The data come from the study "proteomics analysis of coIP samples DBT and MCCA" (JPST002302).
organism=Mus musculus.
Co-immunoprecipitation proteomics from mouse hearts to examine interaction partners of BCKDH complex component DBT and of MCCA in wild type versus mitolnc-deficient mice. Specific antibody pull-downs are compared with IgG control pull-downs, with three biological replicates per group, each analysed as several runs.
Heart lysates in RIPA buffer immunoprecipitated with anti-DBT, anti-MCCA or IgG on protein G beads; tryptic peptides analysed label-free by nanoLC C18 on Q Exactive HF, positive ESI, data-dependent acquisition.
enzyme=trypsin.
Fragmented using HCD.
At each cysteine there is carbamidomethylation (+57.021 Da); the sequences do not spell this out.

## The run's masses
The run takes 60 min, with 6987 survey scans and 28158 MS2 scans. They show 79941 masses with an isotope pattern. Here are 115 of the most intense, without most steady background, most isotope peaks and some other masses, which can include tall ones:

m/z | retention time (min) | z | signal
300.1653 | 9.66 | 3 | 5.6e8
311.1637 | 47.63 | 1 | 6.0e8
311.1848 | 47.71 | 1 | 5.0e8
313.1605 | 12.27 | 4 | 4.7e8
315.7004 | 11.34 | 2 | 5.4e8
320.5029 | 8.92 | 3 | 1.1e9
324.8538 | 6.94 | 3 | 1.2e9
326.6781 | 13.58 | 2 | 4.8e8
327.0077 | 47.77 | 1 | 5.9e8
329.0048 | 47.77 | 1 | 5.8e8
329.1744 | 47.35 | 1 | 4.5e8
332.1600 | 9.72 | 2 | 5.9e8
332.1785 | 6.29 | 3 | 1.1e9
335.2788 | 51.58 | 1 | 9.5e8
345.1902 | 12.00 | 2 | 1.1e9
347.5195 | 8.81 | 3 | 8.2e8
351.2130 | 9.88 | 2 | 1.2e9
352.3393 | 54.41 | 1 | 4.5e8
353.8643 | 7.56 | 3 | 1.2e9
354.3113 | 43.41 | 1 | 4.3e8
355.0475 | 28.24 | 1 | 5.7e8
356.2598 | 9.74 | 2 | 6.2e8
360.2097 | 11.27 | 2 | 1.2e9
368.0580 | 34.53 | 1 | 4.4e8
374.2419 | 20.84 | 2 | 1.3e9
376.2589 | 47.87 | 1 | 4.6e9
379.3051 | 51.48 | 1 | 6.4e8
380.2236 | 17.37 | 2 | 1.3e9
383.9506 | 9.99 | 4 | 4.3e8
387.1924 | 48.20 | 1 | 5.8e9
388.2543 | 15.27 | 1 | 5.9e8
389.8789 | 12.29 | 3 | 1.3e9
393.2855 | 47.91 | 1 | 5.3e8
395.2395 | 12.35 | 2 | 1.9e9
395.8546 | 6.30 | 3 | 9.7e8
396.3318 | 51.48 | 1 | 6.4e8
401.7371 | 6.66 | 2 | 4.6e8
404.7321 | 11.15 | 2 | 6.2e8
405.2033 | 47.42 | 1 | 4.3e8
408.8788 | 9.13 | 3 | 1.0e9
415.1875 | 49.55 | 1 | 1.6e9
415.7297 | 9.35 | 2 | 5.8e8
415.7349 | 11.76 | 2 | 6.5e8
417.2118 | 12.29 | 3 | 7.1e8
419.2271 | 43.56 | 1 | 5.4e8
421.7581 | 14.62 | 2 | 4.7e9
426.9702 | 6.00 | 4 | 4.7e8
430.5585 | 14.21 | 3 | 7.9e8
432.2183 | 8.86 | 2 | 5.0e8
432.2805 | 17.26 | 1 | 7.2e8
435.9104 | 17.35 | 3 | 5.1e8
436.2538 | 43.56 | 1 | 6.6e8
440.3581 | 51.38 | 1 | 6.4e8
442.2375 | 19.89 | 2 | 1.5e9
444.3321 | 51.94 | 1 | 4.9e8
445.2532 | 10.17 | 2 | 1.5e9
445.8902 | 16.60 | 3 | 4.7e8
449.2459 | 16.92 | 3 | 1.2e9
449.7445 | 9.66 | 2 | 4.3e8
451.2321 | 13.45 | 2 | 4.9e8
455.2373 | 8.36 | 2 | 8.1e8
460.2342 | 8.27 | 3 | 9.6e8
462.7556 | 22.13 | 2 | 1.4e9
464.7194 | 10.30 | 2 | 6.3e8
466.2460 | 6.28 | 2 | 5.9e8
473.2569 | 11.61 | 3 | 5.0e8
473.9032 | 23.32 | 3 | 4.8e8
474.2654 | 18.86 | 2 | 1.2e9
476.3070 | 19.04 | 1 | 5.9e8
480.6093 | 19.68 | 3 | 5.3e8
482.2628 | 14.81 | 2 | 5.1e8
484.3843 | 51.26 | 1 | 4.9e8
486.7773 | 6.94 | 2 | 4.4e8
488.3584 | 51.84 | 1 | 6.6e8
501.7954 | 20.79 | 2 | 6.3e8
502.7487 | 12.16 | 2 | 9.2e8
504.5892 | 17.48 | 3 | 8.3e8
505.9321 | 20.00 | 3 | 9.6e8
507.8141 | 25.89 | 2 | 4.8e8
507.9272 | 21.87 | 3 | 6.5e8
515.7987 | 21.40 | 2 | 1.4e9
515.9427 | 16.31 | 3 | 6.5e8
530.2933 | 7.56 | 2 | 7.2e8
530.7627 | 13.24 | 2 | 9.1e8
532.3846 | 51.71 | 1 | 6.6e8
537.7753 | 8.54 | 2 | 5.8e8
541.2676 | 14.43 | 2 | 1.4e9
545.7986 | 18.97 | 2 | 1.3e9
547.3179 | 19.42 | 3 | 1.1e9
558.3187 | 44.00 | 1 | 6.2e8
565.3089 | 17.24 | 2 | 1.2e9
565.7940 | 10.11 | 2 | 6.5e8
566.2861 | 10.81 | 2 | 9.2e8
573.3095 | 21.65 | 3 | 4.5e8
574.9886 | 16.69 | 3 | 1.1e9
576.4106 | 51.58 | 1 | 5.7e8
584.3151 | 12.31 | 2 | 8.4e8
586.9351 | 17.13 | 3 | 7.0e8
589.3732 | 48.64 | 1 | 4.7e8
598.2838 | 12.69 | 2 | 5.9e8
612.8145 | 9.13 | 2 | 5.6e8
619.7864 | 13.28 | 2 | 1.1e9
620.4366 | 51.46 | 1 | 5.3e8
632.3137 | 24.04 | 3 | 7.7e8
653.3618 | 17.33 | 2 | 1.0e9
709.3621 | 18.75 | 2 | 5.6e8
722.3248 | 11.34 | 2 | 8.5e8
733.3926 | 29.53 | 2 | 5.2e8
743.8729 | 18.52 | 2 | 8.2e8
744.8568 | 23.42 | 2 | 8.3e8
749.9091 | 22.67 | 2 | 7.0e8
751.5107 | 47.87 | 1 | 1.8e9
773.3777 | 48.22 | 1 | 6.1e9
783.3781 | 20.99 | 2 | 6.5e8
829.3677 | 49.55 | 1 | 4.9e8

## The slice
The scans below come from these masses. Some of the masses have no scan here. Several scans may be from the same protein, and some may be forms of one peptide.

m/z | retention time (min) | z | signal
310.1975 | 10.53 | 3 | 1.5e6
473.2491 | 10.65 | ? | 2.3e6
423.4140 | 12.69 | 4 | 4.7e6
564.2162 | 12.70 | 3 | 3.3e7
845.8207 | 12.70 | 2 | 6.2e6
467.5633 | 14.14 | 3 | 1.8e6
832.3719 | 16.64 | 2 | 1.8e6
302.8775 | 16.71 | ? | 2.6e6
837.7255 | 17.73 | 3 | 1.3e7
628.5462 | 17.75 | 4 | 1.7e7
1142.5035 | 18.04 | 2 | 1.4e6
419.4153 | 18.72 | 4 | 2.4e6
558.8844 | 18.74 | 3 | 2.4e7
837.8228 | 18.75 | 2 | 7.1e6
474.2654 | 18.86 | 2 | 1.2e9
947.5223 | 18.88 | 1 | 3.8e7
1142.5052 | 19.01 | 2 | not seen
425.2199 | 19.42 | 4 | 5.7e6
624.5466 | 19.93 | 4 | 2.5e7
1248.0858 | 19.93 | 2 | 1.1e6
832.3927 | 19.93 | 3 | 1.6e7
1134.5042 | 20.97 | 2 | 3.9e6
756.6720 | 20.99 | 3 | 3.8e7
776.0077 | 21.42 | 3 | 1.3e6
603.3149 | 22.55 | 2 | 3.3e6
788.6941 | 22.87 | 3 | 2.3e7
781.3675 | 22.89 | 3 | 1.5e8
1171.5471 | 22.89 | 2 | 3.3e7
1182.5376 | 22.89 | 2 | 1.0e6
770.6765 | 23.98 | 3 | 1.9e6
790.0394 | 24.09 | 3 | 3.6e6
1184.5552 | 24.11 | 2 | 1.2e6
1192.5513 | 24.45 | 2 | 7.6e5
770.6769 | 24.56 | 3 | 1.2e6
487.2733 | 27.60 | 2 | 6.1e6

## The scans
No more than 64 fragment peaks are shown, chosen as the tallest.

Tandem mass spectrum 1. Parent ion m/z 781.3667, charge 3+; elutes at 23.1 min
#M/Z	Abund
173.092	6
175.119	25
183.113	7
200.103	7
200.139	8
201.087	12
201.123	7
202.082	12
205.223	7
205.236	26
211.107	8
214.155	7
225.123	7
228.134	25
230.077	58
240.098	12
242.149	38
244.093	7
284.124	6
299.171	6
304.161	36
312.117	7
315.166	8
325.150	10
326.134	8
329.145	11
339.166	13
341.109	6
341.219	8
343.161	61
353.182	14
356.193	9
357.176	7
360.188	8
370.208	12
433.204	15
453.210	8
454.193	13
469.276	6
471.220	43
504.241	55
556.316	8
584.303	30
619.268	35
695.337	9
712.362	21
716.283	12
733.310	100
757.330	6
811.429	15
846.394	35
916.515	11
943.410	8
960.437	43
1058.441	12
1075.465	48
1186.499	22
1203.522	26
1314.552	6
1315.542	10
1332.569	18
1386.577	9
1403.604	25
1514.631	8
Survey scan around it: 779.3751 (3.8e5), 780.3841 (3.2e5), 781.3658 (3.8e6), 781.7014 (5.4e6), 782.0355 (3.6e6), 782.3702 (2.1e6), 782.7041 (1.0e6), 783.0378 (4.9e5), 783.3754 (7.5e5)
Peaks accounted for:
y1	175.119
y2	304.161
y3	433.204
y4	504.241
y5	619.268
y6	733.310
y7	846.394
y8	960.437
y9	1075.465
y10	1203.522
y11	1332.569
y12	1403.604
b2	230.077
b3	343.161
b4	471.220
b5	584.303
b6	712.362
b7	811.429
y6-NH3	716.283
y8-NH3	943.410
y9-NH3	1058.441
y10-NH3	1186.499
y11-H2O	1314.552
y11-NH3	1315.542
y12-NH3	1386.577
y13-NH3	1514.631
y13-H2O²⁺	757.330
b3-H2O	325.150
b3-NH3	326.134
b4-H2O	453.210
b4-NH3	454.193
b6-NH3	695.337
a2	202.082
a3	315.166
AE-CO internal	173.092
QA internal	200.103
QV-CO internal	200.139
AE internal	201.087
LQ-CO internal	214.155
QV internal	228.134
LQ internal	242.149
QD internal	244.093
VQA internal	299.171
QAE internal	329.145
LQV internal	341.219
QVQ internal	356.193
DLQ internal	357.176
QLQ internal	370.208
QLQV internal	469.276
Peptide candidates:
  NDLQLQVQAEQDNLNDAEER [0.99]
Protein: Myosin-6 (Myh6, Q02566)

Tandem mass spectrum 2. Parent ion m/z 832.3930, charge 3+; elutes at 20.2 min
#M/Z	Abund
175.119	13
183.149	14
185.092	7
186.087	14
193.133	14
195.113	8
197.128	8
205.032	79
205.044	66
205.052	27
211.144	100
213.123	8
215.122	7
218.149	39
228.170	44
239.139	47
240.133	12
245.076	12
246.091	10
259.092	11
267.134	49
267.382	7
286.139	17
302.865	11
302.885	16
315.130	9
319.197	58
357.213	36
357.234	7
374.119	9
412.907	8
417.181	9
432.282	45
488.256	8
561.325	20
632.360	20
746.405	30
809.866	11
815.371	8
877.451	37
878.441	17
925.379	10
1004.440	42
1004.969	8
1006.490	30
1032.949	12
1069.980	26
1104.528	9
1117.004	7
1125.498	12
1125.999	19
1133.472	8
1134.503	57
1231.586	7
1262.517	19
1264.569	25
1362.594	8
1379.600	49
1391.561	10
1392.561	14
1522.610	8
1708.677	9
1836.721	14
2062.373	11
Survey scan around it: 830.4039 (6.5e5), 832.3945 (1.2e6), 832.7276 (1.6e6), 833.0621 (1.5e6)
Peaks accounted for:
y2	218.149
y3	319.197
y4	432.282
y5	561.325
y6	632.360
y7	746.405
y8	877.451
y9	1006.490
y11	1264.569
y12	1379.600
y18²⁺	1069.980
y19²⁺	1134.503
b2	228.170
b3	357.213
b4	488.256
b10	1231.586
b13²⁺	809.866
y19-H2O²⁺	1125.498
y19-NH3²⁺	1125.999
b2-NH3	211.144
NA internal	186.087
ED internal	245.076
MN internal	246.091
EE internal	259.092
NAE internal	315.130
EDE internal	374.119
Peptide candidates:
  VKEMTERLEDEEEMNAELTAK [0.99]
Protein: Myosin-6 (Myh6, Q02566) (or a close relative)

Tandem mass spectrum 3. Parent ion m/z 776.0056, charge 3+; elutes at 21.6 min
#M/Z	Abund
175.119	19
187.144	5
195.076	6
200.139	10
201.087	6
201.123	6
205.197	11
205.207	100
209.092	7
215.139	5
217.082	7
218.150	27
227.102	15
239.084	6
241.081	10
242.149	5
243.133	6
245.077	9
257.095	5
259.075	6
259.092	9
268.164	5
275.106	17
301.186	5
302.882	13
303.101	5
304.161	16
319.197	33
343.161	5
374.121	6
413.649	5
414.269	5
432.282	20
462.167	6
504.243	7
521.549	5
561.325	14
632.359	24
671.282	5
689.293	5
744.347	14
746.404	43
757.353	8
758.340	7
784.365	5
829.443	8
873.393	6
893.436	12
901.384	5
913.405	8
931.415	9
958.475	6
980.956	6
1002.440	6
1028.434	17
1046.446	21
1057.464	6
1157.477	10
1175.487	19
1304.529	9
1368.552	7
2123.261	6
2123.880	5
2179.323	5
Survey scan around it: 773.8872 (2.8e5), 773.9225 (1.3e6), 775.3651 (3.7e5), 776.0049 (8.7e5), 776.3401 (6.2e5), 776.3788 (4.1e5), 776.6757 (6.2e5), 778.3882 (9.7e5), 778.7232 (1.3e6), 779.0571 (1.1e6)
Against scan 2, this peptide measures about 169.16 Da lighter. Recurring here: that scan's y2, y3, y4, y5, y6 and y7.
Peaks accounted for:
y2	218.150
y3	319.197
y4	432.282
y5	561.325
y6	632.359
y7	746.404
y8	893.436
b2	303.101
b5	689.293
b7	931.415
b8	1046.446
b9	1175.487
b10	1304.529
y2-H2O	200.139
y2-NH3	201.123
y3-H2O	301.186
y4-H2O	414.269
y8-CH4SO	829.443
b5-H2O	671.282
b6-H2O	784.365
b7-H2O	913.405
b8-H2O	1028.434
b9-H2O	1157.477
a2	275.106
LT-CO internal	187.144
AE internal	201.087
LT internal	215.139
ED-CO internal	217.082
EE-H2O internal	241.081
LE internal	243.133
ED internal	245.077
EE internal	259.092
EDE internal	374.121
EM[Oxidation]NA internal	462.167
Peptide candidates:
  [Acetyl]-EMTERLEDEEEM[Oxidation]NAELTAK [0.85]
Protein: Myosin-6 (Myh6, Q02566) (or a close relative)

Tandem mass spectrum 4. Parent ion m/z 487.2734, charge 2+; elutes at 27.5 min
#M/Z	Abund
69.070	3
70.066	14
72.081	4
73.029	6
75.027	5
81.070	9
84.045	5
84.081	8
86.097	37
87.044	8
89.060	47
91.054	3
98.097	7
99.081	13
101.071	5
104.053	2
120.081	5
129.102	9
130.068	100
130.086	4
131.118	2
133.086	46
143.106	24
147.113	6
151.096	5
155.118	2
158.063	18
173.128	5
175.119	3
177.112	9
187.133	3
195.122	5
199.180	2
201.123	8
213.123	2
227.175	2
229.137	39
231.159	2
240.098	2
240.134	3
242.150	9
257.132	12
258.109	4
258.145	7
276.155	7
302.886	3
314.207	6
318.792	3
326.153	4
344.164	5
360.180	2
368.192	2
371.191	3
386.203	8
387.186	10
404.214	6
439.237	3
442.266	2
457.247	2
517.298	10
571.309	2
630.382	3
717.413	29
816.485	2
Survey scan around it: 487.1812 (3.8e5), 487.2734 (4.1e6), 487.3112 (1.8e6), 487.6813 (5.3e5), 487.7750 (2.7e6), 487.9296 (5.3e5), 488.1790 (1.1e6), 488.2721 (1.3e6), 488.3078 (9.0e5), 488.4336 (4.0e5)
Peaks accounted for:
y1	147.113
y2	276.155
y3	404.214
y4	517.298
y5	630.382
y6	717.413
y7	816.485
b1	158.063
b2	257.132
b3	344.164
b4	457.247
y1-H2O	129.102
y1-NH3	130.086
y2-H2O	258.145
y3-H2O	386.203
y3-NH3	387.186
b3-H2O	326.153
b4-H2O	439.237
a1	130.068
a2	229.137
SL-CO internal	173.128
LL-CO internal	199.180
SL internal	201.123
LL internal	227.175
QE-H2O internal	240.098
LQ internal	242.150
QE internal	258.109
SLL internal	314.207
LQE internal	371.191
SLLQ internal	442.266
V immonium	72.081
E-H2O immonium	84.045
K-NH3 immonium	84.081
L/I immonium	86.097
Q immonium	101.071
M immonium	104.053
Peptide candidates:
  [Delta:H(2)C(2)]-MVSLLQEK [0.90]
Protein: Myosin-6 (Myh6, Q02566) (or a close relative)

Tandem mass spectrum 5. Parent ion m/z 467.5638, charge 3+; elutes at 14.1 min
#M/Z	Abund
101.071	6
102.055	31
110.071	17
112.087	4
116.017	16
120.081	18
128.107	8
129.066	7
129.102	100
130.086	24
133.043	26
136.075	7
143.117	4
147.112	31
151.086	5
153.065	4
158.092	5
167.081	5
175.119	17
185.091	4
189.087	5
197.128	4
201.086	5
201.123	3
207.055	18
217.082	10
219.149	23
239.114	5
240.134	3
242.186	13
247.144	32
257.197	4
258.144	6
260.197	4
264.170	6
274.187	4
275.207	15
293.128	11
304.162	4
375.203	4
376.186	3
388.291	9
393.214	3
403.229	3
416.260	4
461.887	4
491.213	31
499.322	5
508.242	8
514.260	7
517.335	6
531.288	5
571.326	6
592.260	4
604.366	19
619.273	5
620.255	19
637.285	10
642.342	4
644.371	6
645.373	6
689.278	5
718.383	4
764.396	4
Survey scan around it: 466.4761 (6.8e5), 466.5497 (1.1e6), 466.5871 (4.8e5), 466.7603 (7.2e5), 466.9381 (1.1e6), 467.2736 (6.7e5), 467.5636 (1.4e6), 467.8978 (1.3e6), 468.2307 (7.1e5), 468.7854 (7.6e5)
Peaks accounted for:
y1	147.112
y2	275.207
y3	388.291
y4	517.335
y5	604.366
y6	764.396
b2	242.186
b3	393.214
b4	508.242
b5	637.285
y1-H2O	129.102
y1-NH3	130.086
y2-H2O	257.197
y4-H2O	499.322
b3-H2O	375.203
b3-NH3	376.186
b4-NH3	491.213
b5-H2O	619.273
b5-NH3	620.255
parent-NH3³⁺	461.887
E immonium	102.055
C(cam) immonium	133.043
Peptide candidates:
  KLEDECSELKK, carrying a sodium ion in place of a proton (+21.982 Da) at an undetermined site [0.90]
Protein: Myosin-6 (Myh6, Q02566) (or a close relative)

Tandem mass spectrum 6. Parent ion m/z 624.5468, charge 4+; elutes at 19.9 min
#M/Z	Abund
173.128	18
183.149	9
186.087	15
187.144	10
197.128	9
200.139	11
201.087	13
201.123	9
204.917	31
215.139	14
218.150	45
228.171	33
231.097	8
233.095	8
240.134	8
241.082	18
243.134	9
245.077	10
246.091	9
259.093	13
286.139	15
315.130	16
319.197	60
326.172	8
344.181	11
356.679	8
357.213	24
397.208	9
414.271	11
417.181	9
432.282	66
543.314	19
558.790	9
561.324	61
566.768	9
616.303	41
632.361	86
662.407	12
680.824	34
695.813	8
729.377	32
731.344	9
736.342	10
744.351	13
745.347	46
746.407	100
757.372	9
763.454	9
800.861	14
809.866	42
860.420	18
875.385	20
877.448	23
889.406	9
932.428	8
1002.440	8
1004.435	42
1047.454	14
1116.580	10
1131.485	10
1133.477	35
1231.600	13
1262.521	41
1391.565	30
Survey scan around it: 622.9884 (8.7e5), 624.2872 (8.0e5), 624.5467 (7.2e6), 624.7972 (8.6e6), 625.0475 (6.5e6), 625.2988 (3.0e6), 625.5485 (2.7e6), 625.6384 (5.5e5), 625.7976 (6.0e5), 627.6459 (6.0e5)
The same neutral mass as scan 2, at another charge and at about the same time. Shared peaks include scan 2's b13²⁺, y2, y3, y4, y5, y6, y7 and y8.
Peaks accounted for:
y2	218.150
y3	319.197
y4	432.282
y5	561.324
y6	632.361
y7	746.407
y8	877.448
b2	228.171
b3	357.213
b9	1116.580
b9²⁺	558.790
b10	1231.600
b10²⁺	616.303
b11²⁺	680.824
b12²⁺	745.347
b13²⁺	809.866
b14²⁺	875.385
y2-H2O	200.139
y2-NH3	201.123
y4-H2O	414.271
y5-H2O	543.314
y7-NH3	729.377
y8-NH3	860.420
b12-H2O²⁺	736.342
b13-H2O²⁺	800.861
NA internal	186.087
LT-CO internal	187.144
LT-H2O internal	197.128
AE internal	201.087
LT internal	215.139
TE internal	231.097
MT internal	233.095
EE-H2O internal	241.082
LE internal	243.134
ED internal	245.077
MN internal	246.091
EE internal	259.093
NAE internal	315.130
ELT-H2O internal	326.172
ELT internal	344.181
Peptide candidates:
  VKEMTERLEDEEEMNAELTAK [0.99]
Protein: Myosin-6 (Myh6, Q02566) (or a close relative)

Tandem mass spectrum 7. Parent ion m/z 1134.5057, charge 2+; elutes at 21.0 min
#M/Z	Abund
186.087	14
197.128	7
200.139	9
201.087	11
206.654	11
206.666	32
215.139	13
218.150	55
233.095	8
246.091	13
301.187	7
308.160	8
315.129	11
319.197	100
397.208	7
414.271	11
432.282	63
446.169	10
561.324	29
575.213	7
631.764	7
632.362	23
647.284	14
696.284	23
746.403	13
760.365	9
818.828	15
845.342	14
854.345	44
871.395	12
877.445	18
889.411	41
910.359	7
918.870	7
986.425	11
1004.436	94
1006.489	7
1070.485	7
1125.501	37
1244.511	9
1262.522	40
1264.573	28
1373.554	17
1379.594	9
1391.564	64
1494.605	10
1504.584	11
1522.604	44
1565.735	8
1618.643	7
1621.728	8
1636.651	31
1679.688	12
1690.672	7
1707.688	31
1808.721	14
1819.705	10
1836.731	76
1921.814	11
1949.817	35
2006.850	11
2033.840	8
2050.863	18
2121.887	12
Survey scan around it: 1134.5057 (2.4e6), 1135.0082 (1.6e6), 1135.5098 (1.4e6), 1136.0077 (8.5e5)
Compared with scan 2, this peptide measures about 227.16 Da lighter. Shared peaks include that scan's y4, y5, y6, y7, y8, y9, y11 and y12. Shifted by that mass, divided by the ion's charge: that scan's b10 to 1004.436 (b8 here), b13²⁺ to 696.284 (b11²⁺ here).
Peaks accounted for:
y2	218.150
y3	319.197
y4	432.282
y5	561.324
y6	632.362
y7	746.403
y8	877.445
y9	1006.489
y11	1264.573
y12	1379.594
y14	1621.728
b5	647.284
b6	760.365
b7	889.411
b8	1004.436
b10	1262.522
b10²⁺	631.764
b11	1391.564
b11²⁺	696.284
b12	1522.604
b13	1636.651
b13²⁺	818.828
b14	1707.688
b14²⁺	854.345
b15	1836.731
b15²⁺	918.870
b16	1949.817
b17	2050.863
b18	2121.887
y2-H2O	200.139
y3-H2O	301.187
y4-H2O	414.271
b7-H2O	871.395
b8-H2O	986.425
b10-H2O	1244.511
b11-H2O	1373.554
b12-H2O	1504.584
b13-H2O	1618.643
b14-NH3	1690.672
b14-H2O²⁺	845.342
b15-NH3	1819.705
b15-NH3²⁺	910.359
b17-NH3	2033.840
a2	233.095
a12	1494.605
a14	1679.688
a15	1808.721
a16	1921.814
parent-H2O²⁺	1125.501
NA internal	186.087
LT-H2O internal	197.128
AE internal	201.087
LT internal	215.139
MN internal	246.091
NAE internal	315.129
EMNA internal	446.169
Peptide candidates:
  EMTERLEDEEEMNAELTAK [0.99]
Protein: Myosin-6 (Myh6, Q02566) (or a close relative)

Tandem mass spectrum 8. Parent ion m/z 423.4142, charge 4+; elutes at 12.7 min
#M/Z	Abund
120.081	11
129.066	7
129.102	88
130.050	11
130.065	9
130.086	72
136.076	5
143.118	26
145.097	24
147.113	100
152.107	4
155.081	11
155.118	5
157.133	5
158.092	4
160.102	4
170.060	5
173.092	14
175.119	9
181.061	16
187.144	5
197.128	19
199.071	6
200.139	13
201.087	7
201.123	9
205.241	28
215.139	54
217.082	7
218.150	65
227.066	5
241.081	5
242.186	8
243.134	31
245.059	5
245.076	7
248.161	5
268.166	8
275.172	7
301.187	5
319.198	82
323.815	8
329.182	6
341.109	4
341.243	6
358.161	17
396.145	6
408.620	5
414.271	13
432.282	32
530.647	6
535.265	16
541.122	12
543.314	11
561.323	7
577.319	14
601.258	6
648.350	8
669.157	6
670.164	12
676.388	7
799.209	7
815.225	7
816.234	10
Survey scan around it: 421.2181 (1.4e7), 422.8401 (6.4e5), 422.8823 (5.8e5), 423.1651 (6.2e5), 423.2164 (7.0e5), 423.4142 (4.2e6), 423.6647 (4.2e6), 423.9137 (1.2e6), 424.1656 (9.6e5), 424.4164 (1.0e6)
Compared with scan 7, the neutral mass is about 577.37 Da lighter. The peaks in common include that scan's y2, y3, y4 and y5.
Peaks accounted for:
y1	147.113
y2	218.150
y3	319.198
y3²⁺	160.102
y4	432.282
y5	561.323
b2	243.134
b3	358.161
b5	669.157
y1-H2O	129.102
y1-NH3	130.086
y2-H2O	200.139
y2-NH3	201.123
y3-H2O	301.187
y4-H2O	414.271
y5-H2O	543.314
a2	215.139
TA-CO internal	145.097
TA-H2O internal	155.081
TA internal	173.092
AE internal	201.087
ED-CO internal	217.082
ED-H2O internal	227.066
ED internal	245.076
Peptide candidates:
  LEDEEEM[Oxidation]NAELTAK, carrying an iron(III) ion in place of three protons (+52.911 Da) at an undetermined site [0.90]
Protein: Myosin-6 (Myh6, Q02566) (or a close relative)

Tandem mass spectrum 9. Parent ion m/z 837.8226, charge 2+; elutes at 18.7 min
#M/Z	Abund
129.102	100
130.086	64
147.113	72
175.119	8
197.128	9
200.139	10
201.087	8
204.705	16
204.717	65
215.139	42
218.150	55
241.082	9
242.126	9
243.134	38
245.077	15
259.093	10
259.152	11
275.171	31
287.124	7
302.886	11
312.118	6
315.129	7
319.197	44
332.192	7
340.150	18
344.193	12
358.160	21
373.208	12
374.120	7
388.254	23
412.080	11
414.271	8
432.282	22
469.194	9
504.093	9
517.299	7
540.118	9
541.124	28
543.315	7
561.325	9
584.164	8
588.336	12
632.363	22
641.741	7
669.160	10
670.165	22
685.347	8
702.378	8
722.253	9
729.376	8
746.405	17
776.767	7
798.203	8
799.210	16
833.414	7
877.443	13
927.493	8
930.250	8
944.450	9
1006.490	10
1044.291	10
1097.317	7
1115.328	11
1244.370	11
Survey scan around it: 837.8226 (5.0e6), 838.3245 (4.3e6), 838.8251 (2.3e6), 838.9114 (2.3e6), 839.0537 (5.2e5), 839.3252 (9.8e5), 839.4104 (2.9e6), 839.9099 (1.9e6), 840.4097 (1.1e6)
Compared with scan 8, this peptide measures about 16.00 Da lighter. Shared peaks include scan 8's b2, b3, b5, y1, y2, y3, y4 and y5.
Peaks accounted for:
y1	147.113
y2	218.150
y3	319.197
y4	432.282
y5	561.325
y6	632.363
y7	746.405
y8	877.443
y9	1006.490
b2	243.134
b3	358.160
b4	540.118
b5	669.160
b6	798.203
y1-H2O	129.102
y1-NH3	130.086
y2-H2O	200.139
y4-H2O	414.271
y5-H2O	543.315
y7-NH3	729.376
b3-H2O	340.150
a2	215.139
AE internal	201.087
EE-H2O internal	241.082
ED internal	245.077
EE internal	259.093
NAE internal	315.129
Peptide candidates:
  LEDEEEMNAELTAK and an iron(III) ion in place of three protons (+52.911 Da), position not fixed by the fragments [0.90]
Protein: Myosin-6 (Myh6, Q02566) (or a close relative)

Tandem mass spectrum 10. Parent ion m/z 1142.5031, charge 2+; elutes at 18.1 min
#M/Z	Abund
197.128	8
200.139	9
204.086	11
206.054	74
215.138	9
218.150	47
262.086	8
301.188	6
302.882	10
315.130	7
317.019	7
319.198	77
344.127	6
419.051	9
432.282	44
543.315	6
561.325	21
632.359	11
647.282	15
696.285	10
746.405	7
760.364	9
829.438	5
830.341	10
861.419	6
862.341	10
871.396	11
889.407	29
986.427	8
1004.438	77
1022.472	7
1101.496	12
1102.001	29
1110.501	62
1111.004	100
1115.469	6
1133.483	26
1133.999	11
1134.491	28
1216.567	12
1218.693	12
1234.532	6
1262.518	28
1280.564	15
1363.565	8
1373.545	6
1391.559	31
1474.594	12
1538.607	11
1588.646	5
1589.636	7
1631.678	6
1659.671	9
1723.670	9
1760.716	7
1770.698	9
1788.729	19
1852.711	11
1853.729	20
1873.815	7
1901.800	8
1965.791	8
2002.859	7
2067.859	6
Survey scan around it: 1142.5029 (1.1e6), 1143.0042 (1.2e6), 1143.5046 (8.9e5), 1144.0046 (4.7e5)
Against scan 7, the neutral mass is about 15.99 Da heavier. The peaks in common include that scan's b11, b11²⁺, y2, y3, y4, y5, y6 and y7. Moved by the same mass, divided by the ion's charge: scan 7's b12 to 1538.607, b14 to 1723.670, b14²⁺ to 862.341, b15 to 1852.711, b16 to 1965.791.
Peaks accounted for:
y2	218.150
y3	319.198
y4	432.282
y5	561.325
y6	632.359
y7	746.405
y9	1022.472
y11	1280.564
b5	647.282
b6	760.364
b7	889.407
b8	1004.438
b9	1133.483
b10	1262.518
b11	1391.559
b11²⁺	696.285
b12	1538.607
b14	1723.670
b14²⁺	862.341
b15	1852.711
b16	1965.791
y2-H2O	200.139
y3-H2O	301.188
y5-H2O	543.315
y8-CH4SO	829.438
y10-NH3	1134.491
y11-CH4SO	1216.567
b3-H2O	344.127
b7-H2O	871.396
b8-H2O	986.427
b9-H2O	1115.469
b11-H2O	1373.545
b12-CH4SO	1474.594
b13-CH4SO	1588.646
b14-CH4SO	1659.671
b15-CH4SO	1788.729
b16-CH4SO	1901.800
b17-CH4SO	2002.859
a10	1234.532
a11	1363.565
parent-CH4SO²⁺	1110.501
parent-NH3²⁺	1133.999
LT-H2O internal	197.128
LT internal	215.138
M[Oxidation]N internal	262.086
NAE internal	315.130
parent-CH4SO²⁺ iso1	1111.004
b13-CH4SO iso1	1589.636
b15 iso1	1853.729
Peptide candidates:
  EMTERLEDEEEM[Oxidation]NAELTAK [0.99]
Protein: Myosin-6 (Myh6, Q02566) (or a close relative)

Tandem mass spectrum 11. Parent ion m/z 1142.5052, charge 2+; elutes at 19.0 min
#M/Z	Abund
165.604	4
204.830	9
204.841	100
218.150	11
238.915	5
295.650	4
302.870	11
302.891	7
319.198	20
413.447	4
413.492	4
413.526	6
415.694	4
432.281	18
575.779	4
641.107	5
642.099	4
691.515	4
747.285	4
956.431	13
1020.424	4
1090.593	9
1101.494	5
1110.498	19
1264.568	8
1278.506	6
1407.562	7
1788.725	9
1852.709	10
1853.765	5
The same precursor as scan 10. A modification may sit on another residue here, which would move the fragments between the two sites. Recurring here: scan 10's b15, y2, y3 and y4.
Peaks accounted for:
y2	218.150
y3	319.198
y4	432.281
y11	1264.568
b8	1020.424
b10	1278.506
b11	1407.562
b15	1852.709
b8-CH4SO	956.431
b15-CH4SO	1788.725
parent-CH4SO²⁺	1110.498
Peptide candidates:
  EM[Oxidation]TERLEDEEEMNAELTAK [0.90]
Protein: Myosin-6 (Myh6, Q02566) (or a close relative)

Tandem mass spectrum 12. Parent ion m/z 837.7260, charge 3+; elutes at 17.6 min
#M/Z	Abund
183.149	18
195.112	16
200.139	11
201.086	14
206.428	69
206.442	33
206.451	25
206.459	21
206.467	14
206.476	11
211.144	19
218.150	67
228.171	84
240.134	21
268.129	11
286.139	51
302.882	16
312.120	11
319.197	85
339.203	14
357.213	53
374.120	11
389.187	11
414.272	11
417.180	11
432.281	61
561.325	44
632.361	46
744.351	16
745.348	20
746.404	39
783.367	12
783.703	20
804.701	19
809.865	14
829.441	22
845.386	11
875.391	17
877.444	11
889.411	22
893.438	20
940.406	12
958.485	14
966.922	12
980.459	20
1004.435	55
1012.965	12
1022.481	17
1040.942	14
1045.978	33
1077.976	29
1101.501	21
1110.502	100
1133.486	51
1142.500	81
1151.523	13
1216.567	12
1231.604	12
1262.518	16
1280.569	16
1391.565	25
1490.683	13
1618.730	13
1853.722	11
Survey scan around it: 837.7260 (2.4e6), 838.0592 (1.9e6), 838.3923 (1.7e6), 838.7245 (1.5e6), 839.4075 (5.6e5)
Compared with scan 6, this peptide measures about 16.00 Da heavier. Shared peaks include scan 6's b12²⁺, b13²⁺, y2, y3, y4, y5, y6 and y7. Shifted by that mass: that scan's y8 to 893.438.
Peaks accounted for:
y2	218.150
y3	319.197
y4	432.281
y5	561.325
y6	632.361
y7	746.404
y8	893.438
y9	1022.481
y10	1151.523
y11	1280.569
y18²⁺	1077.976
y19²⁺	1142.500
y20³⁺	804.701
b2	228.171
b3	357.213
b10	1231.604
b12²⁺	745.348
b13	1618.730
b13²⁺	809.865
b15²⁺	940.406
y2-H2O	200.139
y4-H2O	414.272
y8-CH4SO	829.441
y9-CH4SO	958.485
y11-CH4SO	1216.567
y18-CH4SO²⁺	1045.978
y19-CH4SO²⁺	1110.502
y19-H2O²⁺	1133.486
b2-NH3	211.144
b3-H2O	339.203
b16-H2O²⁺	966.922
AE internal	201.086
EDE internal	374.120
KEM internal	389.187
Peptide candidates:
  VKEMTERLEDEEEM[Oxidation]NAELTAK [0.99]
Protein: Myosin-6 (Myh6, Q02566) (or a close relative)

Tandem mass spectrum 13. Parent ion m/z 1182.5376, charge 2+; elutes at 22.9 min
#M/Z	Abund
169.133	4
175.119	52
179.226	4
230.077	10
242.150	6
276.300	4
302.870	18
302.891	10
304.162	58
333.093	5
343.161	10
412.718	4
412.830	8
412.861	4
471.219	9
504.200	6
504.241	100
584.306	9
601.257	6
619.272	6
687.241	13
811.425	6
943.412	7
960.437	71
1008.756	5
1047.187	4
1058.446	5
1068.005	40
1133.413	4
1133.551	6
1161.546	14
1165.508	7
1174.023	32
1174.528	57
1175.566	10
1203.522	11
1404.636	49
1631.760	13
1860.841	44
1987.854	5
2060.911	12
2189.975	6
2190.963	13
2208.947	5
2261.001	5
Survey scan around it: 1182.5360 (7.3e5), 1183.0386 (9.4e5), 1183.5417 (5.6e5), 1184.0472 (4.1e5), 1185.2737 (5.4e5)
Relative to scan 1, the neutral mass is about 21.98 Da heavier. Recurring here: scan 1's b5, b7, y1, y2, y4, y5, y8 and y10.
Peaks accounted for:
y1	175.119
y2	304.162
y4	504.241
y5	619.272
y8	960.437
y10	1203.522
y18²⁺	1068.005
b2	230.077
b3	343.161
b4	471.219
b5	584.306
b7	811.425
b10	1161.546
b12	1404.636
b14	1631.760
b16	1860.841
b18	2060.911
y5-H2O	601.257
y8-NH3	943.412
y9-NH3	1058.446
a10	1133.551
parent-NH3²⁺	1174.023
LQ internal	242.150
parent-NH3²⁺ iso1	1174.528
Peptide candidates:
  NDLQLQVQAEQDNLNDAEER + a sodium ion in place of a proton (+21.982 Da) (site open) [0.90]
Protein: Myosin-6 (Myh6, Q02566)

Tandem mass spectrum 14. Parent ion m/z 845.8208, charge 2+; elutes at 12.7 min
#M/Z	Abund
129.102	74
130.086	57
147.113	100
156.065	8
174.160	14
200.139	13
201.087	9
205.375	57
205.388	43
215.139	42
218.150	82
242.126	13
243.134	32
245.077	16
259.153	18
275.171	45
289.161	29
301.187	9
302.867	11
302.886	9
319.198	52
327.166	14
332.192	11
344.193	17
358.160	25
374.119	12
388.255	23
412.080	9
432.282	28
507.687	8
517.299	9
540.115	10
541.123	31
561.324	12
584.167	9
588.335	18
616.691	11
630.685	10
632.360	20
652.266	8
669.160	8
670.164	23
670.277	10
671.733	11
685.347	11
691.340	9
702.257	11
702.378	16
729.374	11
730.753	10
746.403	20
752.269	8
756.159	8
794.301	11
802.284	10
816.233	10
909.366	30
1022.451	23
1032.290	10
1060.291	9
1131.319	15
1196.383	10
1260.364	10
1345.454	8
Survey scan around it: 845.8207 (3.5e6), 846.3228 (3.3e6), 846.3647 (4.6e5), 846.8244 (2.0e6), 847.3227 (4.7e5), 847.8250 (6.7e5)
The same neutral mass as scan 8, in a different charge state and at about the same time. A modification may sit on another residue here, which would move the fragments between the two sites. Shared peaks include that scan's b2, b3, b5, y1, y2, y3, y4 and y5.
Peaks accounted for:
y1	147.113
y2	218.150
y3	319.198
y4	432.282
y5	561.324
y6	632.360
y7	746.403
b2	243.134
b3	358.160
b4	540.115
b5	669.160
y1-H2O	129.102
y1-NH3	130.086
y2-H2O	200.139
y3-H2O	301.187
y7-NH3	729.374
a2	215.139
Peptide candidates:
  LEDEEEM[Oxidation]NAELTAK plus an iron(III) ion in place of three protons (+52.911 Da), site not determined [0.90]
Protein: Myosin-6 (Myh6, Q02566) (or a close relative)

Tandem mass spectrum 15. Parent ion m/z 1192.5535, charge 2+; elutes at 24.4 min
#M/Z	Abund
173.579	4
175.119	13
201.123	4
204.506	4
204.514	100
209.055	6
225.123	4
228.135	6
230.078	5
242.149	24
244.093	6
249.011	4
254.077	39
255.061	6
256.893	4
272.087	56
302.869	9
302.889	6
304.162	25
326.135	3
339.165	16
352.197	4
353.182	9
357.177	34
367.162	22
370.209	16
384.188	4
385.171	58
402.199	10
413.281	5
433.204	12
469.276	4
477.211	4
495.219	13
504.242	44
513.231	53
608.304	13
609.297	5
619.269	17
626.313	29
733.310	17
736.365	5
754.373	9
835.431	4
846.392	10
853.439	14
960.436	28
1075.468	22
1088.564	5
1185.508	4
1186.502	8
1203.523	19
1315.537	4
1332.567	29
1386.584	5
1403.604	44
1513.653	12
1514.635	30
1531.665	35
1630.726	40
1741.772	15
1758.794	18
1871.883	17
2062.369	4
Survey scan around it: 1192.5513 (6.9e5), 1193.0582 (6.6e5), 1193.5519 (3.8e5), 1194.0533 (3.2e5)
Compared with scan 1, this peptide measures about 42.01 Da heavier. Recurring here: that scan's y5, y6, y7, y8, y9, y10, y11 and y12. Shifted by that mass: that scan's b2 to 272.087, b3 to 385.171, b4 to 513.231, b5 to 626.313, b6 to 754.373.
Peaks accounted for:
y1	175.119
y2	304.162
y3	433.204
y4	504.242
y5	619.269
y6	733.310
y7	846.392
y8	960.436
y9	1075.468
y10	1203.523
y11	1332.567
y12	1403.604
y13	1531.665
y14	1630.726
y15	1758.794
y16	1871.883
b2	272.087
b3	385.171
b4	513.231
b5	626.313
b6	754.373
b7	853.439
y10-H2O	1185.508
y10-NH3	1186.502
y11-NH3	1315.537
y12-NH3	1386.584
y13-H2O	1513.653
y13-NH3	1514.635
y15-NH3	1741.772
b2-H2O	254.077
b2-NH3	255.061
b3-H2O	367.162
b4-H2O	495.219
b5-H2O	608.304
b6-H2O	736.365
b7-H2O	835.431
a2	244.093
a3	357.177
QV internal	228.135
DN internal	230.078
LQ internal	242.149
QLQ internal	370.209
QLQV internal	469.276
Peptide candidates:
  [Acetyl]-NDLQLQVQAEQDNLNDAEER [0.80]
Protein: Myosin-6 (Myh6, Q02566), if the peptide is right

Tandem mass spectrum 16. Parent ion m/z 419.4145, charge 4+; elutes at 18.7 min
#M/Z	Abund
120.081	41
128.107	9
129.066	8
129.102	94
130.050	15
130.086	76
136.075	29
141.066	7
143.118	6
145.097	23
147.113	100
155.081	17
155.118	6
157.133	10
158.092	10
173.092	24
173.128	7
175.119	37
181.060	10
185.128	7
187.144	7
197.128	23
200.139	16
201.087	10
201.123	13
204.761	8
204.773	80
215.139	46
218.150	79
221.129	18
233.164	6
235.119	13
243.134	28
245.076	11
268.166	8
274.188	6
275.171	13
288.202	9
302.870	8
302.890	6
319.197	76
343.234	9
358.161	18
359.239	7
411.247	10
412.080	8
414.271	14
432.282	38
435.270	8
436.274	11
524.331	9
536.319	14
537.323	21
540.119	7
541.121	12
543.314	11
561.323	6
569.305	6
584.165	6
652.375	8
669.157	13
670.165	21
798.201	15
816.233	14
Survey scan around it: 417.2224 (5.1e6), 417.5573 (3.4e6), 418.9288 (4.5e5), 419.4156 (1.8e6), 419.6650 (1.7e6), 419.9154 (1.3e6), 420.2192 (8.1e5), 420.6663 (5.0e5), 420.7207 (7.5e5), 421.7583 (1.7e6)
The same neutral mass as scan 9, in a different charge state and at about the same time. Shared peaks include scan 9's b4, b5, b6, y1, y2, y3, y4 and y5.
Peaks accounted for:
y1	147.113
y2	218.150
y3	319.197
y4	432.282
y5	561.323
b2	243.134
b3	358.161
b4	540.119
b5	669.157
b6	798.201
y1-H2O	129.102
y1-NH3	130.086
y2-H2O	200.139
y2-NH3	201.123
y4-H2O	414.271
y5-H2O	543.314
a2	215.139
TA-CO internal	145.097
TA-H2O internal	155.081
TA internal	173.092
AE internal	201.087
ED internal	245.076
Peptide candidates:
  LEDEEEMNAELTAK + an iron(III) ion in place of three protons (+52.911 Da) (site open) [0.90]
Protein: Myosin-6 (Myh6, Q02566) (or a close relative)

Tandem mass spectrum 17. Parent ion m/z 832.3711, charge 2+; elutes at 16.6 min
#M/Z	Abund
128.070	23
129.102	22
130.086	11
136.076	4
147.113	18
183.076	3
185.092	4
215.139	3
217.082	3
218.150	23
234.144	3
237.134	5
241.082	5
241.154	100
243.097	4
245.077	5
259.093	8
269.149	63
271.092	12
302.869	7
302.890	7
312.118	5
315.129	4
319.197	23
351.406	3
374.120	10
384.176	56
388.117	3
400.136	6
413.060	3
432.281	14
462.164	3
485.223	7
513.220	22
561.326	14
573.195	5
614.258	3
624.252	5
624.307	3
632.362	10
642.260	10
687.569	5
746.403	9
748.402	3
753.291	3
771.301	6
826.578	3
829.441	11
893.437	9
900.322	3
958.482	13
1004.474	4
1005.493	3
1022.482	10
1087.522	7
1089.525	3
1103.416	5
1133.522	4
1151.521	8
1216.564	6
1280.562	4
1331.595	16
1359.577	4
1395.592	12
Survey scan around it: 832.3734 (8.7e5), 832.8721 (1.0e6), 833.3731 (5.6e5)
Against scan 14, the neutral mass is about 26.90 Da lighter. Recurring here: that scan's y1, y2, y3, y4, y5, y6 and y7. Shifted by that mass: scan 14's b4 to 513.220, b5 to 642.260.
Peaks accounted for:
y1	147.113
y2	218.150
y3	319.197
y4	432.281
y5	561.326
y6	632.362
y7	746.403
y8	893.437
y9	1022.482
y10	1151.521
y11	1280.562
y12	1395.592
b2	269.149
b3	384.176
b4	513.220
b5	642.260
b6	771.301
b9	1103.416
y1-H2O	129.102
y1-NH3	130.086
y8-CH4SO	829.441
y9-CH4SO	958.482
y9-H2O	1004.474
y10-CH4SO	1087.522
y10-H2O	1133.522
y11-CH4SO	1216.564
y12-CH4SO	1331.595
b5-H2O	624.252
b6-H2O	753.291
b7-H2O	900.322
a2	241.154
a4	485.223
LT internal	215.139
ED-CO internal	217.082
EE-H2O internal	241.082
ED internal	245.077
EE internal	259.093
NAE internal	315.129
EDE internal	374.120
EM[Oxidation]NA internal	462.164
Peptide candidates:
  [Delta:H(2)C(2)]-LEDEEEM[Oxidation]NAELTAK [0.85]
Protein: Myosin-6 (Myh6, Q02566) (or a close relative)

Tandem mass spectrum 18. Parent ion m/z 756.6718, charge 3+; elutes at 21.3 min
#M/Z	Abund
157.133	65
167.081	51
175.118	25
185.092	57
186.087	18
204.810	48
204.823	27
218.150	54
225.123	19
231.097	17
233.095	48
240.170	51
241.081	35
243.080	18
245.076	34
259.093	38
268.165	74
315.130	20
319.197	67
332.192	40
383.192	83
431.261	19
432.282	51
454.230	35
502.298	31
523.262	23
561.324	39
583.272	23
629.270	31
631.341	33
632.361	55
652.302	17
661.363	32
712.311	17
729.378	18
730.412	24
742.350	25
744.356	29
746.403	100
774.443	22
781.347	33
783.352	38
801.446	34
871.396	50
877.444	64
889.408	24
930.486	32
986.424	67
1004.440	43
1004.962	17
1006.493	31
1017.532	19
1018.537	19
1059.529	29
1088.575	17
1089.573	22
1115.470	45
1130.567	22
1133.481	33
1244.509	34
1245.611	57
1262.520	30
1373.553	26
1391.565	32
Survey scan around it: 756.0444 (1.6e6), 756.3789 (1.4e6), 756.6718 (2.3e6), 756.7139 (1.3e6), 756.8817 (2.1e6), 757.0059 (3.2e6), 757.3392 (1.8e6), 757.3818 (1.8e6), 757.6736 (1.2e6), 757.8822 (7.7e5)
Same neutral mass as scan 7, in a different charge state and at about the same time. Shared peaks include that scan's y2, y3, y4, y5, y6, y7, y8 and y9.
Peaks accounted for:
y2	218.150
y3	319.197
y4	432.282
y5	561.324
y6	632.361
y7	746.403
y8	877.444
y9	1006.493
b7	889.408
b8	1004.440
b9	1133.481
b10	1262.520
b11	1391.565
y7-NH3	729.378
b2-H2O	243.080
b5-H2O	629.270
b6-H2O	742.350
b7-H2O	871.396
b8-H2O	986.424
b9-H2O	1115.470
b10-H2O	1244.509
b11-H2O	1373.553
a2	233.095
NA internal	186.087
TE internal	231.097
EE-H2O internal	241.081
ED internal	245.076
EE internal	259.093
NAE internal	315.130
Peptide candidates:
  EMTERLEDEEEMNAELTAK [0.99]
Protein: Myosin-6 (Myh6, Q02566) (or a close relative)

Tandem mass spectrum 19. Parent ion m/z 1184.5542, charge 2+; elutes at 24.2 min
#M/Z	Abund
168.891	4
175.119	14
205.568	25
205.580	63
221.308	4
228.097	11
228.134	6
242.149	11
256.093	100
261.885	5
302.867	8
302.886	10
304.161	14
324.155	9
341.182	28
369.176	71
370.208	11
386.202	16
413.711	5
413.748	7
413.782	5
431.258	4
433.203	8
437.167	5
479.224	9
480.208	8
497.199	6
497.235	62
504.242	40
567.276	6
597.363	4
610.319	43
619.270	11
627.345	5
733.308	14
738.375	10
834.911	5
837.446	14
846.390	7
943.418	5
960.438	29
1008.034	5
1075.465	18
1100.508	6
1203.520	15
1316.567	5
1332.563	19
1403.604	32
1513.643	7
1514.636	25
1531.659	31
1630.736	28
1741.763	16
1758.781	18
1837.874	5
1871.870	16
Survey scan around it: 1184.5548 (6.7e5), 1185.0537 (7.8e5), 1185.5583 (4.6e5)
Against scan 1, this peptide measures about 26.02 Da heavier. Shared peaks include that scan's y5, y6, y7, y8, y9, y10, y11 and y12. Shifted by that mass: that scan's b2 to 256.093, b3 to 369.176, b4 to 497.235, b5 to 610.319, b6 to 738.375.
Peaks accounted for:
y1	175.119
y2	304.161
y3	433.203
y4	504.242
y5	619.270
y6	733.308
y7	846.390
y8	960.438
y9	1075.465
y10	1203.520
y11	1332.563
y12	1403.604
y13	1531.659
y14	1630.736
y15	1758.781
y16	1871.870
b2	256.093
b3	369.176
b4	497.235
b5	610.319
b6	738.375
b7	837.446
y8-NH3	943.418
y13-H2O	1513.643
y13-NH3	1514.636
y15-NH3	1741.763
b4-H2O	479.224
b4-NH3	480.208
a2	228.097
a3	341.182
QV internal	228.134
LQ internal	242.149
QLQ internal	370.208
Peptide candidates:
  [Delta:H(2)C(2)]-NDLQLQVQAEQDNLNDAEER [0.90]
Protein: Myosin-6 (Myh6, Q02566)

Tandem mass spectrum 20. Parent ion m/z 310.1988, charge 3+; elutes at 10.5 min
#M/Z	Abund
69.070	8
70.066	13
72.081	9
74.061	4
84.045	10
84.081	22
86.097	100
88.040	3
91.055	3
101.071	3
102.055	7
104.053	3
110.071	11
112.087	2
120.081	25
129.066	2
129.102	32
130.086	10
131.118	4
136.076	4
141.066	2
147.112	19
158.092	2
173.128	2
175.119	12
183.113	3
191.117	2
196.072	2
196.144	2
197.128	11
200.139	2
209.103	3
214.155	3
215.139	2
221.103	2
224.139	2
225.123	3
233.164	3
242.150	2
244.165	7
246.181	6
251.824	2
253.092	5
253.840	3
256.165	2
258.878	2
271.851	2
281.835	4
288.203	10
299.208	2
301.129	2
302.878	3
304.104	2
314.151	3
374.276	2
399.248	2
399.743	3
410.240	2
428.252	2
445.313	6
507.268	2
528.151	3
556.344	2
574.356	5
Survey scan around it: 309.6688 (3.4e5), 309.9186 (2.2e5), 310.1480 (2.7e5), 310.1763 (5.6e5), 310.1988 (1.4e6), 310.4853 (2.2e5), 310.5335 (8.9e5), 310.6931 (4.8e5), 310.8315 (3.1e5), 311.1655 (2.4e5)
Peaks accounted for:
y1	147.112
y1²⁺	74.061
y2	246.181
y3	374.276
y4	445.313
y5	574.356
b2	242.150
y1-H2O	129.102
y1-NH3	130.086
y5-H2O	556.344
y7-H2O²⁺	399.248
y7-NH3²⁺	399.743
b2-H2O	224.139
b2-NH3	225.123
a2	214.155
AK internal	200.139
AKV internal	299.208
EAKV internal	428.252
V immonium	72.081
E-H2O immonium	84.045
K-NH3 immonium	84.081
L/I immonium	86.097
Q immonium	101.071
E immonium	102.055
Peptide candidates:
  IQLEAKVK [0.99]
Protein: Myosin-6 (Myh6, Q02566) (or a close relative)

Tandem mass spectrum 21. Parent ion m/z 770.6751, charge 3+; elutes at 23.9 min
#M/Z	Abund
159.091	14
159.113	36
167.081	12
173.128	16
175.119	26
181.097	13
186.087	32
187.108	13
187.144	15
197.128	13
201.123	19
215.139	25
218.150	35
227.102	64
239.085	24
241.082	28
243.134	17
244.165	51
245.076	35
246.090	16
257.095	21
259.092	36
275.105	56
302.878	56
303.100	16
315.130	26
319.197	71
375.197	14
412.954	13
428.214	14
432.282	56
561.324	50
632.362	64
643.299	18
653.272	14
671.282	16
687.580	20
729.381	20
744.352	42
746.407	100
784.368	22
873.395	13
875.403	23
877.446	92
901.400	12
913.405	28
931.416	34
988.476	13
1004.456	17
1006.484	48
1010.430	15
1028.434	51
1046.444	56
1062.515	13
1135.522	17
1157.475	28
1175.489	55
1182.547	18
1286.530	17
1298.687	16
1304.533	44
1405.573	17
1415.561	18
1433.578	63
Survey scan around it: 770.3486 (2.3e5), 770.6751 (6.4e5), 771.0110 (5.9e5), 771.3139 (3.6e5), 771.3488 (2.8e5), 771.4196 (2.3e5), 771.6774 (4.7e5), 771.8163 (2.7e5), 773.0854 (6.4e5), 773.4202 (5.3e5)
Peaks accounted for:
y2	218.150
y3	319.197
y4	432.282
y5	561.324
y6	632.362
y7	746.407
y8	877.446
y9	1006.484
y10	1135.522
y17²⁺	1004.456
b2	303.100
b7	931.416
b8	1046.444
b9	1175.489
b10	1304.533
b11	1433.578
y2-NH3	201.123
y7-NH3	729.381
y9-H2O	988.476
b5-H2O	671.282
b6-H2O	784.368
b7-H2O	913.405
b8-H2O	1028.434
b9-H2O	1157.475
b10-H2O	1286.530
b11-H2O	1415.561
a2	275.105
a11	1405.573
NA internal	186.087
LT-CO internal	187.144
LT-H2O internal	197.128
LT internal	215.139
EE-H2O internal	241.082
LE internal	243.134
ED internal	245.076
MN internal	246.090
EE internal	259.092
NAE internal	315.130
NAEL internal	428.214
Peptide candidates:
  [Acetyl]-EMTERLEDEEEMNAELTAK [0.30]
Protein: Myosin-6 (Myh6, Q02566) (or a close relative), if the peptide is right

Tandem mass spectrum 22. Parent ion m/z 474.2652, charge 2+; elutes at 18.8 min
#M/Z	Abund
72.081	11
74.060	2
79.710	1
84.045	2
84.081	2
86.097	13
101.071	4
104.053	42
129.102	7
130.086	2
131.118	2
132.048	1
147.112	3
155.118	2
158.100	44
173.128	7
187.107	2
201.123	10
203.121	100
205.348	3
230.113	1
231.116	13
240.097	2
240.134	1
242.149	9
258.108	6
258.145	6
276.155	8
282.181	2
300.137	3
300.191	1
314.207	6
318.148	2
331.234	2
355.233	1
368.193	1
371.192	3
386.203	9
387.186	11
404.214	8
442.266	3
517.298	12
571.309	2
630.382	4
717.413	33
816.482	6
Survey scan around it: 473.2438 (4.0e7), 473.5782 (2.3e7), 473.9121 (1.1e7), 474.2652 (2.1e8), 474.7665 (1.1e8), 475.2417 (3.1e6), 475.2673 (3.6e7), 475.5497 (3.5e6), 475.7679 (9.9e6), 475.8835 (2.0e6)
Against scan 4, the neutral mass is about 26.02 Da lighter. The peaks in common include that scan's y1, y2, y3, y4, y5, y6 and y7. Moved by the same mass: that scan's b2 to 231.116, b3 to 318.148.
Peaks accounted for:
y1	147.112
y2	276.155
y3	404.214
y4	517.298
y5	630.382
y6	717.413
y7	816.482
b2	231.116
b3	318.148
y1-H2O	129.102
y1-NH3	130.086
y2-H2O	258.145
y3-H2O	386.203
y3-NH3	387.186
b3-H2O	300.137
a2	203.121
SL-CO internal	173.128
VS internal	187.107
SL internal	201.123
QE-CO internal	230.113
QE-H2O internal	240.097
LQ internal	242.149
QE internal	258.108
VSL-H2O internal	282.181
VSL internal	300.191
SLL internal	314.207
LLQ internal	355.233
LQE internal	371.192
SLLQ internal	442.266
V immonium	72.081
E-H2O immonium	84.045
K-NH3 immonium	84.081
L/I immonium	86.097
Q immonium	101.071
M immonium	104.053
Peptide candidates:
  MVSLLQEK [0.99]
Protein: Myosin-6 (Myh6, Q02566) (or a close relative)

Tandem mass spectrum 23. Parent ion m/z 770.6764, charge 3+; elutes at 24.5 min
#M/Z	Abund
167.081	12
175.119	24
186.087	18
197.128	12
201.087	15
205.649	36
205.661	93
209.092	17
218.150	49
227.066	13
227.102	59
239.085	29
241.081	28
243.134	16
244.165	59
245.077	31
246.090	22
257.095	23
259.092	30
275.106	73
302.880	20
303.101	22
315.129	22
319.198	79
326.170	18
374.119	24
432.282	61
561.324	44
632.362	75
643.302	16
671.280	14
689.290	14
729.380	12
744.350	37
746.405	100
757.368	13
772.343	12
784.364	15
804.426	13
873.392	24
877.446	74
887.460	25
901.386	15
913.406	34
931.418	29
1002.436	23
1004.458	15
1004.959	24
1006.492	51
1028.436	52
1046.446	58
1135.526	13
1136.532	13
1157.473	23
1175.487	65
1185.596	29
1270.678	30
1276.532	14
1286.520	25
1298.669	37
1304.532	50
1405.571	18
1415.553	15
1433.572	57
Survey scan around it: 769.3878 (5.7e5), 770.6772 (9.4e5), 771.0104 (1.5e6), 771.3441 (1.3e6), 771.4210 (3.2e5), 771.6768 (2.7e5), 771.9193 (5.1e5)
Relative to scan 11, the neutral mass is about 26.01 Da heavier. Recurring here: scan 11's y2, y3 and y4. Moved by the same mass: that scan's b8 to 1046.446, b10 to 1304.532, b11 to 1433.572.
Peaks accounted for:
y2	218.150
y3	319.198
y4	432.282
y5	561.324
y6	632.362
y7	746.405
y8	877.446
y9	1006.492
y10	1135.526
y17²⁺	1004.458
b2	303.101
b5	689.290
b7	931.418
b8	1046.446
b9	1175.487
b10	1304.532
b11	1433.572
y7-NH3	729.380
b5-H2O	671.280
b6-H2O	784.364
b7-H2O	913.406
b8-H2O	1028.436
b9-H2O	1157.473
b10-H2O	1286.520
b11-H2O	1415.553
a2	275.106
a10	1276.532
a11	1405.571
NA internal	186.087
AE internal	201.087
ED-H2O internal	227.066
EE-H2O internal	241.081
LE internal	243.134
ED internal	245.077
MN internal	246.090
EE internal	259.092
NAE internal	315.129
EDE internal	374.119
y17²⁺ iso1	1004.959
y10 iso1	1136.532
Peptide candidates:
  [Delta:H(2)C(2)]-EM[Oxidation]TERLEDEEEMNAELTAK [0.50]
Protein: Myosin-6 (Myh6, Q02566) (or a close relative), if the peptide is right

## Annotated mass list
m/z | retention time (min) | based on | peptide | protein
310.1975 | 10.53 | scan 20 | IQLEAKVK | Myh6 (or a close relative)
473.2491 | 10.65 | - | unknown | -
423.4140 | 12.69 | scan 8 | LEDEEEM[Oxidation]NAELTAK with an iron(III) ion in place of three protons (+52.911 Da) (unlocalised) | Myh6 (or a close relative)
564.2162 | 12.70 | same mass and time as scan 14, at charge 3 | LEDEEEM[Oxidation]NAELTAK and an iron(III) ion in place of three protons (+52.911 Da), position not fixed by the fragments | Myh6 (or a close relative)
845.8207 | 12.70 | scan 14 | LEDEEEM[Oxidation]NAELTAK + an iron(III) ion in place of three protons (+52.911 Da) (site open) | Myh6 (or a close relative)
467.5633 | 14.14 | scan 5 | KLEDECSELKK + a sodium ion in place of a proton (+21.982 Da) (site open) | Myh6 (or a close relative)
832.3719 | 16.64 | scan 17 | [Delta:H(2)C(2)]-LEDEEEM[Oxidation]NAELTAK | Myh6 (or a close relative)
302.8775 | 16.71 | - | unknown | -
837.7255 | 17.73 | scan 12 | VKEMTERLEDEEEM[Oxidation]NAELTAK | Myh6 (or a close relative)
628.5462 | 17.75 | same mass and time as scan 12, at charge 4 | VKEMTERLEDEEEM[Oxidation]NAELTAK | Myh6 (or a close relative)
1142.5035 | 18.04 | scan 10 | EMTERLEDEEEM[Oxidation]NAELTAK | Myh6 (or a close relative)
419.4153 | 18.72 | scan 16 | LEDEEEMNAELTAK plus an iron(III) ion in place of three protons (+52.911 Da), site not determined | Myh6 (or a close relative)
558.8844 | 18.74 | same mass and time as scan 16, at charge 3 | LEDEEEMNAELTAK with an iron(III) ion in place of three protons (+52.911 Da); the site is not settled | Myh6 (or a close relative)
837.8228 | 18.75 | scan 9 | LEDEEEMNAELTAK + an iron(III) ion in place of three protons (+52.911 Da) (site open) | Myh6 (or a close relative)
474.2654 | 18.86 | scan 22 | MVSLLQEK | Myh6 (or a close relative)
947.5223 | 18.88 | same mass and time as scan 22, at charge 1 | MVSLLQEK | Myh6 (or a close relative)
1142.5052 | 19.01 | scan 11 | EM[Oxidation]TERLEDEEEMNAELTAK | Myh6 (or a close relative)
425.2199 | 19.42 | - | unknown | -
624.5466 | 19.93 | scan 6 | VKEMTERLEDEEEMNAELTAK | Myh6 (or a close relative)
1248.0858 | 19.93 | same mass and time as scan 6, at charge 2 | VKEMTERLEDEEEMNAELTAK | Myh6 (or a close relative)
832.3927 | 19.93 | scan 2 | VKEMTERLEDEEEMNAELTAK | Myh6 (or a close relative)
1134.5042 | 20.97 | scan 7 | EMTERLEDEEEMNAELTAK | Myh6 (or a close relative)
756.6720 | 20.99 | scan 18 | EMTERLEDEEEMNAELTAK | Myh6 (or a close relative)
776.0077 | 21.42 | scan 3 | [Acetyl]-EMTERLEDEEEM[Oxidation]NAELTAK | Myh6 (or a close relative)
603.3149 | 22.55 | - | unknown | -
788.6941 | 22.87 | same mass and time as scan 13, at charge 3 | NDLQLQVQAEQDNLNDAEER with a sodium ion in place of a proton (+21.982 Da) (unlocalised) | Myh6
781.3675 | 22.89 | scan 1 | NDLQLQVQAEQDNLNDAEER | Myh6
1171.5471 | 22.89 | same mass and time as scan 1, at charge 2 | NDLQLQVQAEQDNLNDAEER | Myh6
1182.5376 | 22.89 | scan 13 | NDLQLQVQAEQDNLNDAEER and a sodium ion in place of a proton (+21.982 Da), position not fixed by the fragments | Myh6
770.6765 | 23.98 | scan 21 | [Acetyl]-EMTERLEDEEEMNAELTAK (only a guess) | Myh6 (or a close relative), if the peptide is right
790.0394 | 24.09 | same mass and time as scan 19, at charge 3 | [Delta:H(2)C(2)]-NDLQLQVQAEQDNLNDAEER | Myh6
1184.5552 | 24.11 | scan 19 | [Delta:H(2)C(2)]-NDLQLQVQAEQDNLNDAEER | Myh6
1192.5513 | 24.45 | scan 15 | [Acetyl]-NDLQLQVQAEQDNLNDAEER (uncertain) | Myh6, if the peptide is right
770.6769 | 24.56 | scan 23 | [Delta:H(2)C(2)]-EM[Oxidation]TERLEDEEEMNAELTAK (uncertain) | Myh6 (or a close relative), if the peptide is right
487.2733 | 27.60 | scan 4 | [Delta:H(2)C(2)]-MVSLLQEK | Myh6 (or a close relative)

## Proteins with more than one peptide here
- Scans 1, 2, 3, 4, 5, 6, 7, 8, 9, 10, 11, 12, 13, 14, 16, 17, 18, 19, 20 and 22: 7 peptides of Myosin-6 (Myh6, Q02566). These scans cover residues 879-906, 915-941 and 944-954 of its 1938 residues. 6 of the peptides could also come from a close relative. Scans 15, 21 and 23 may belong here too.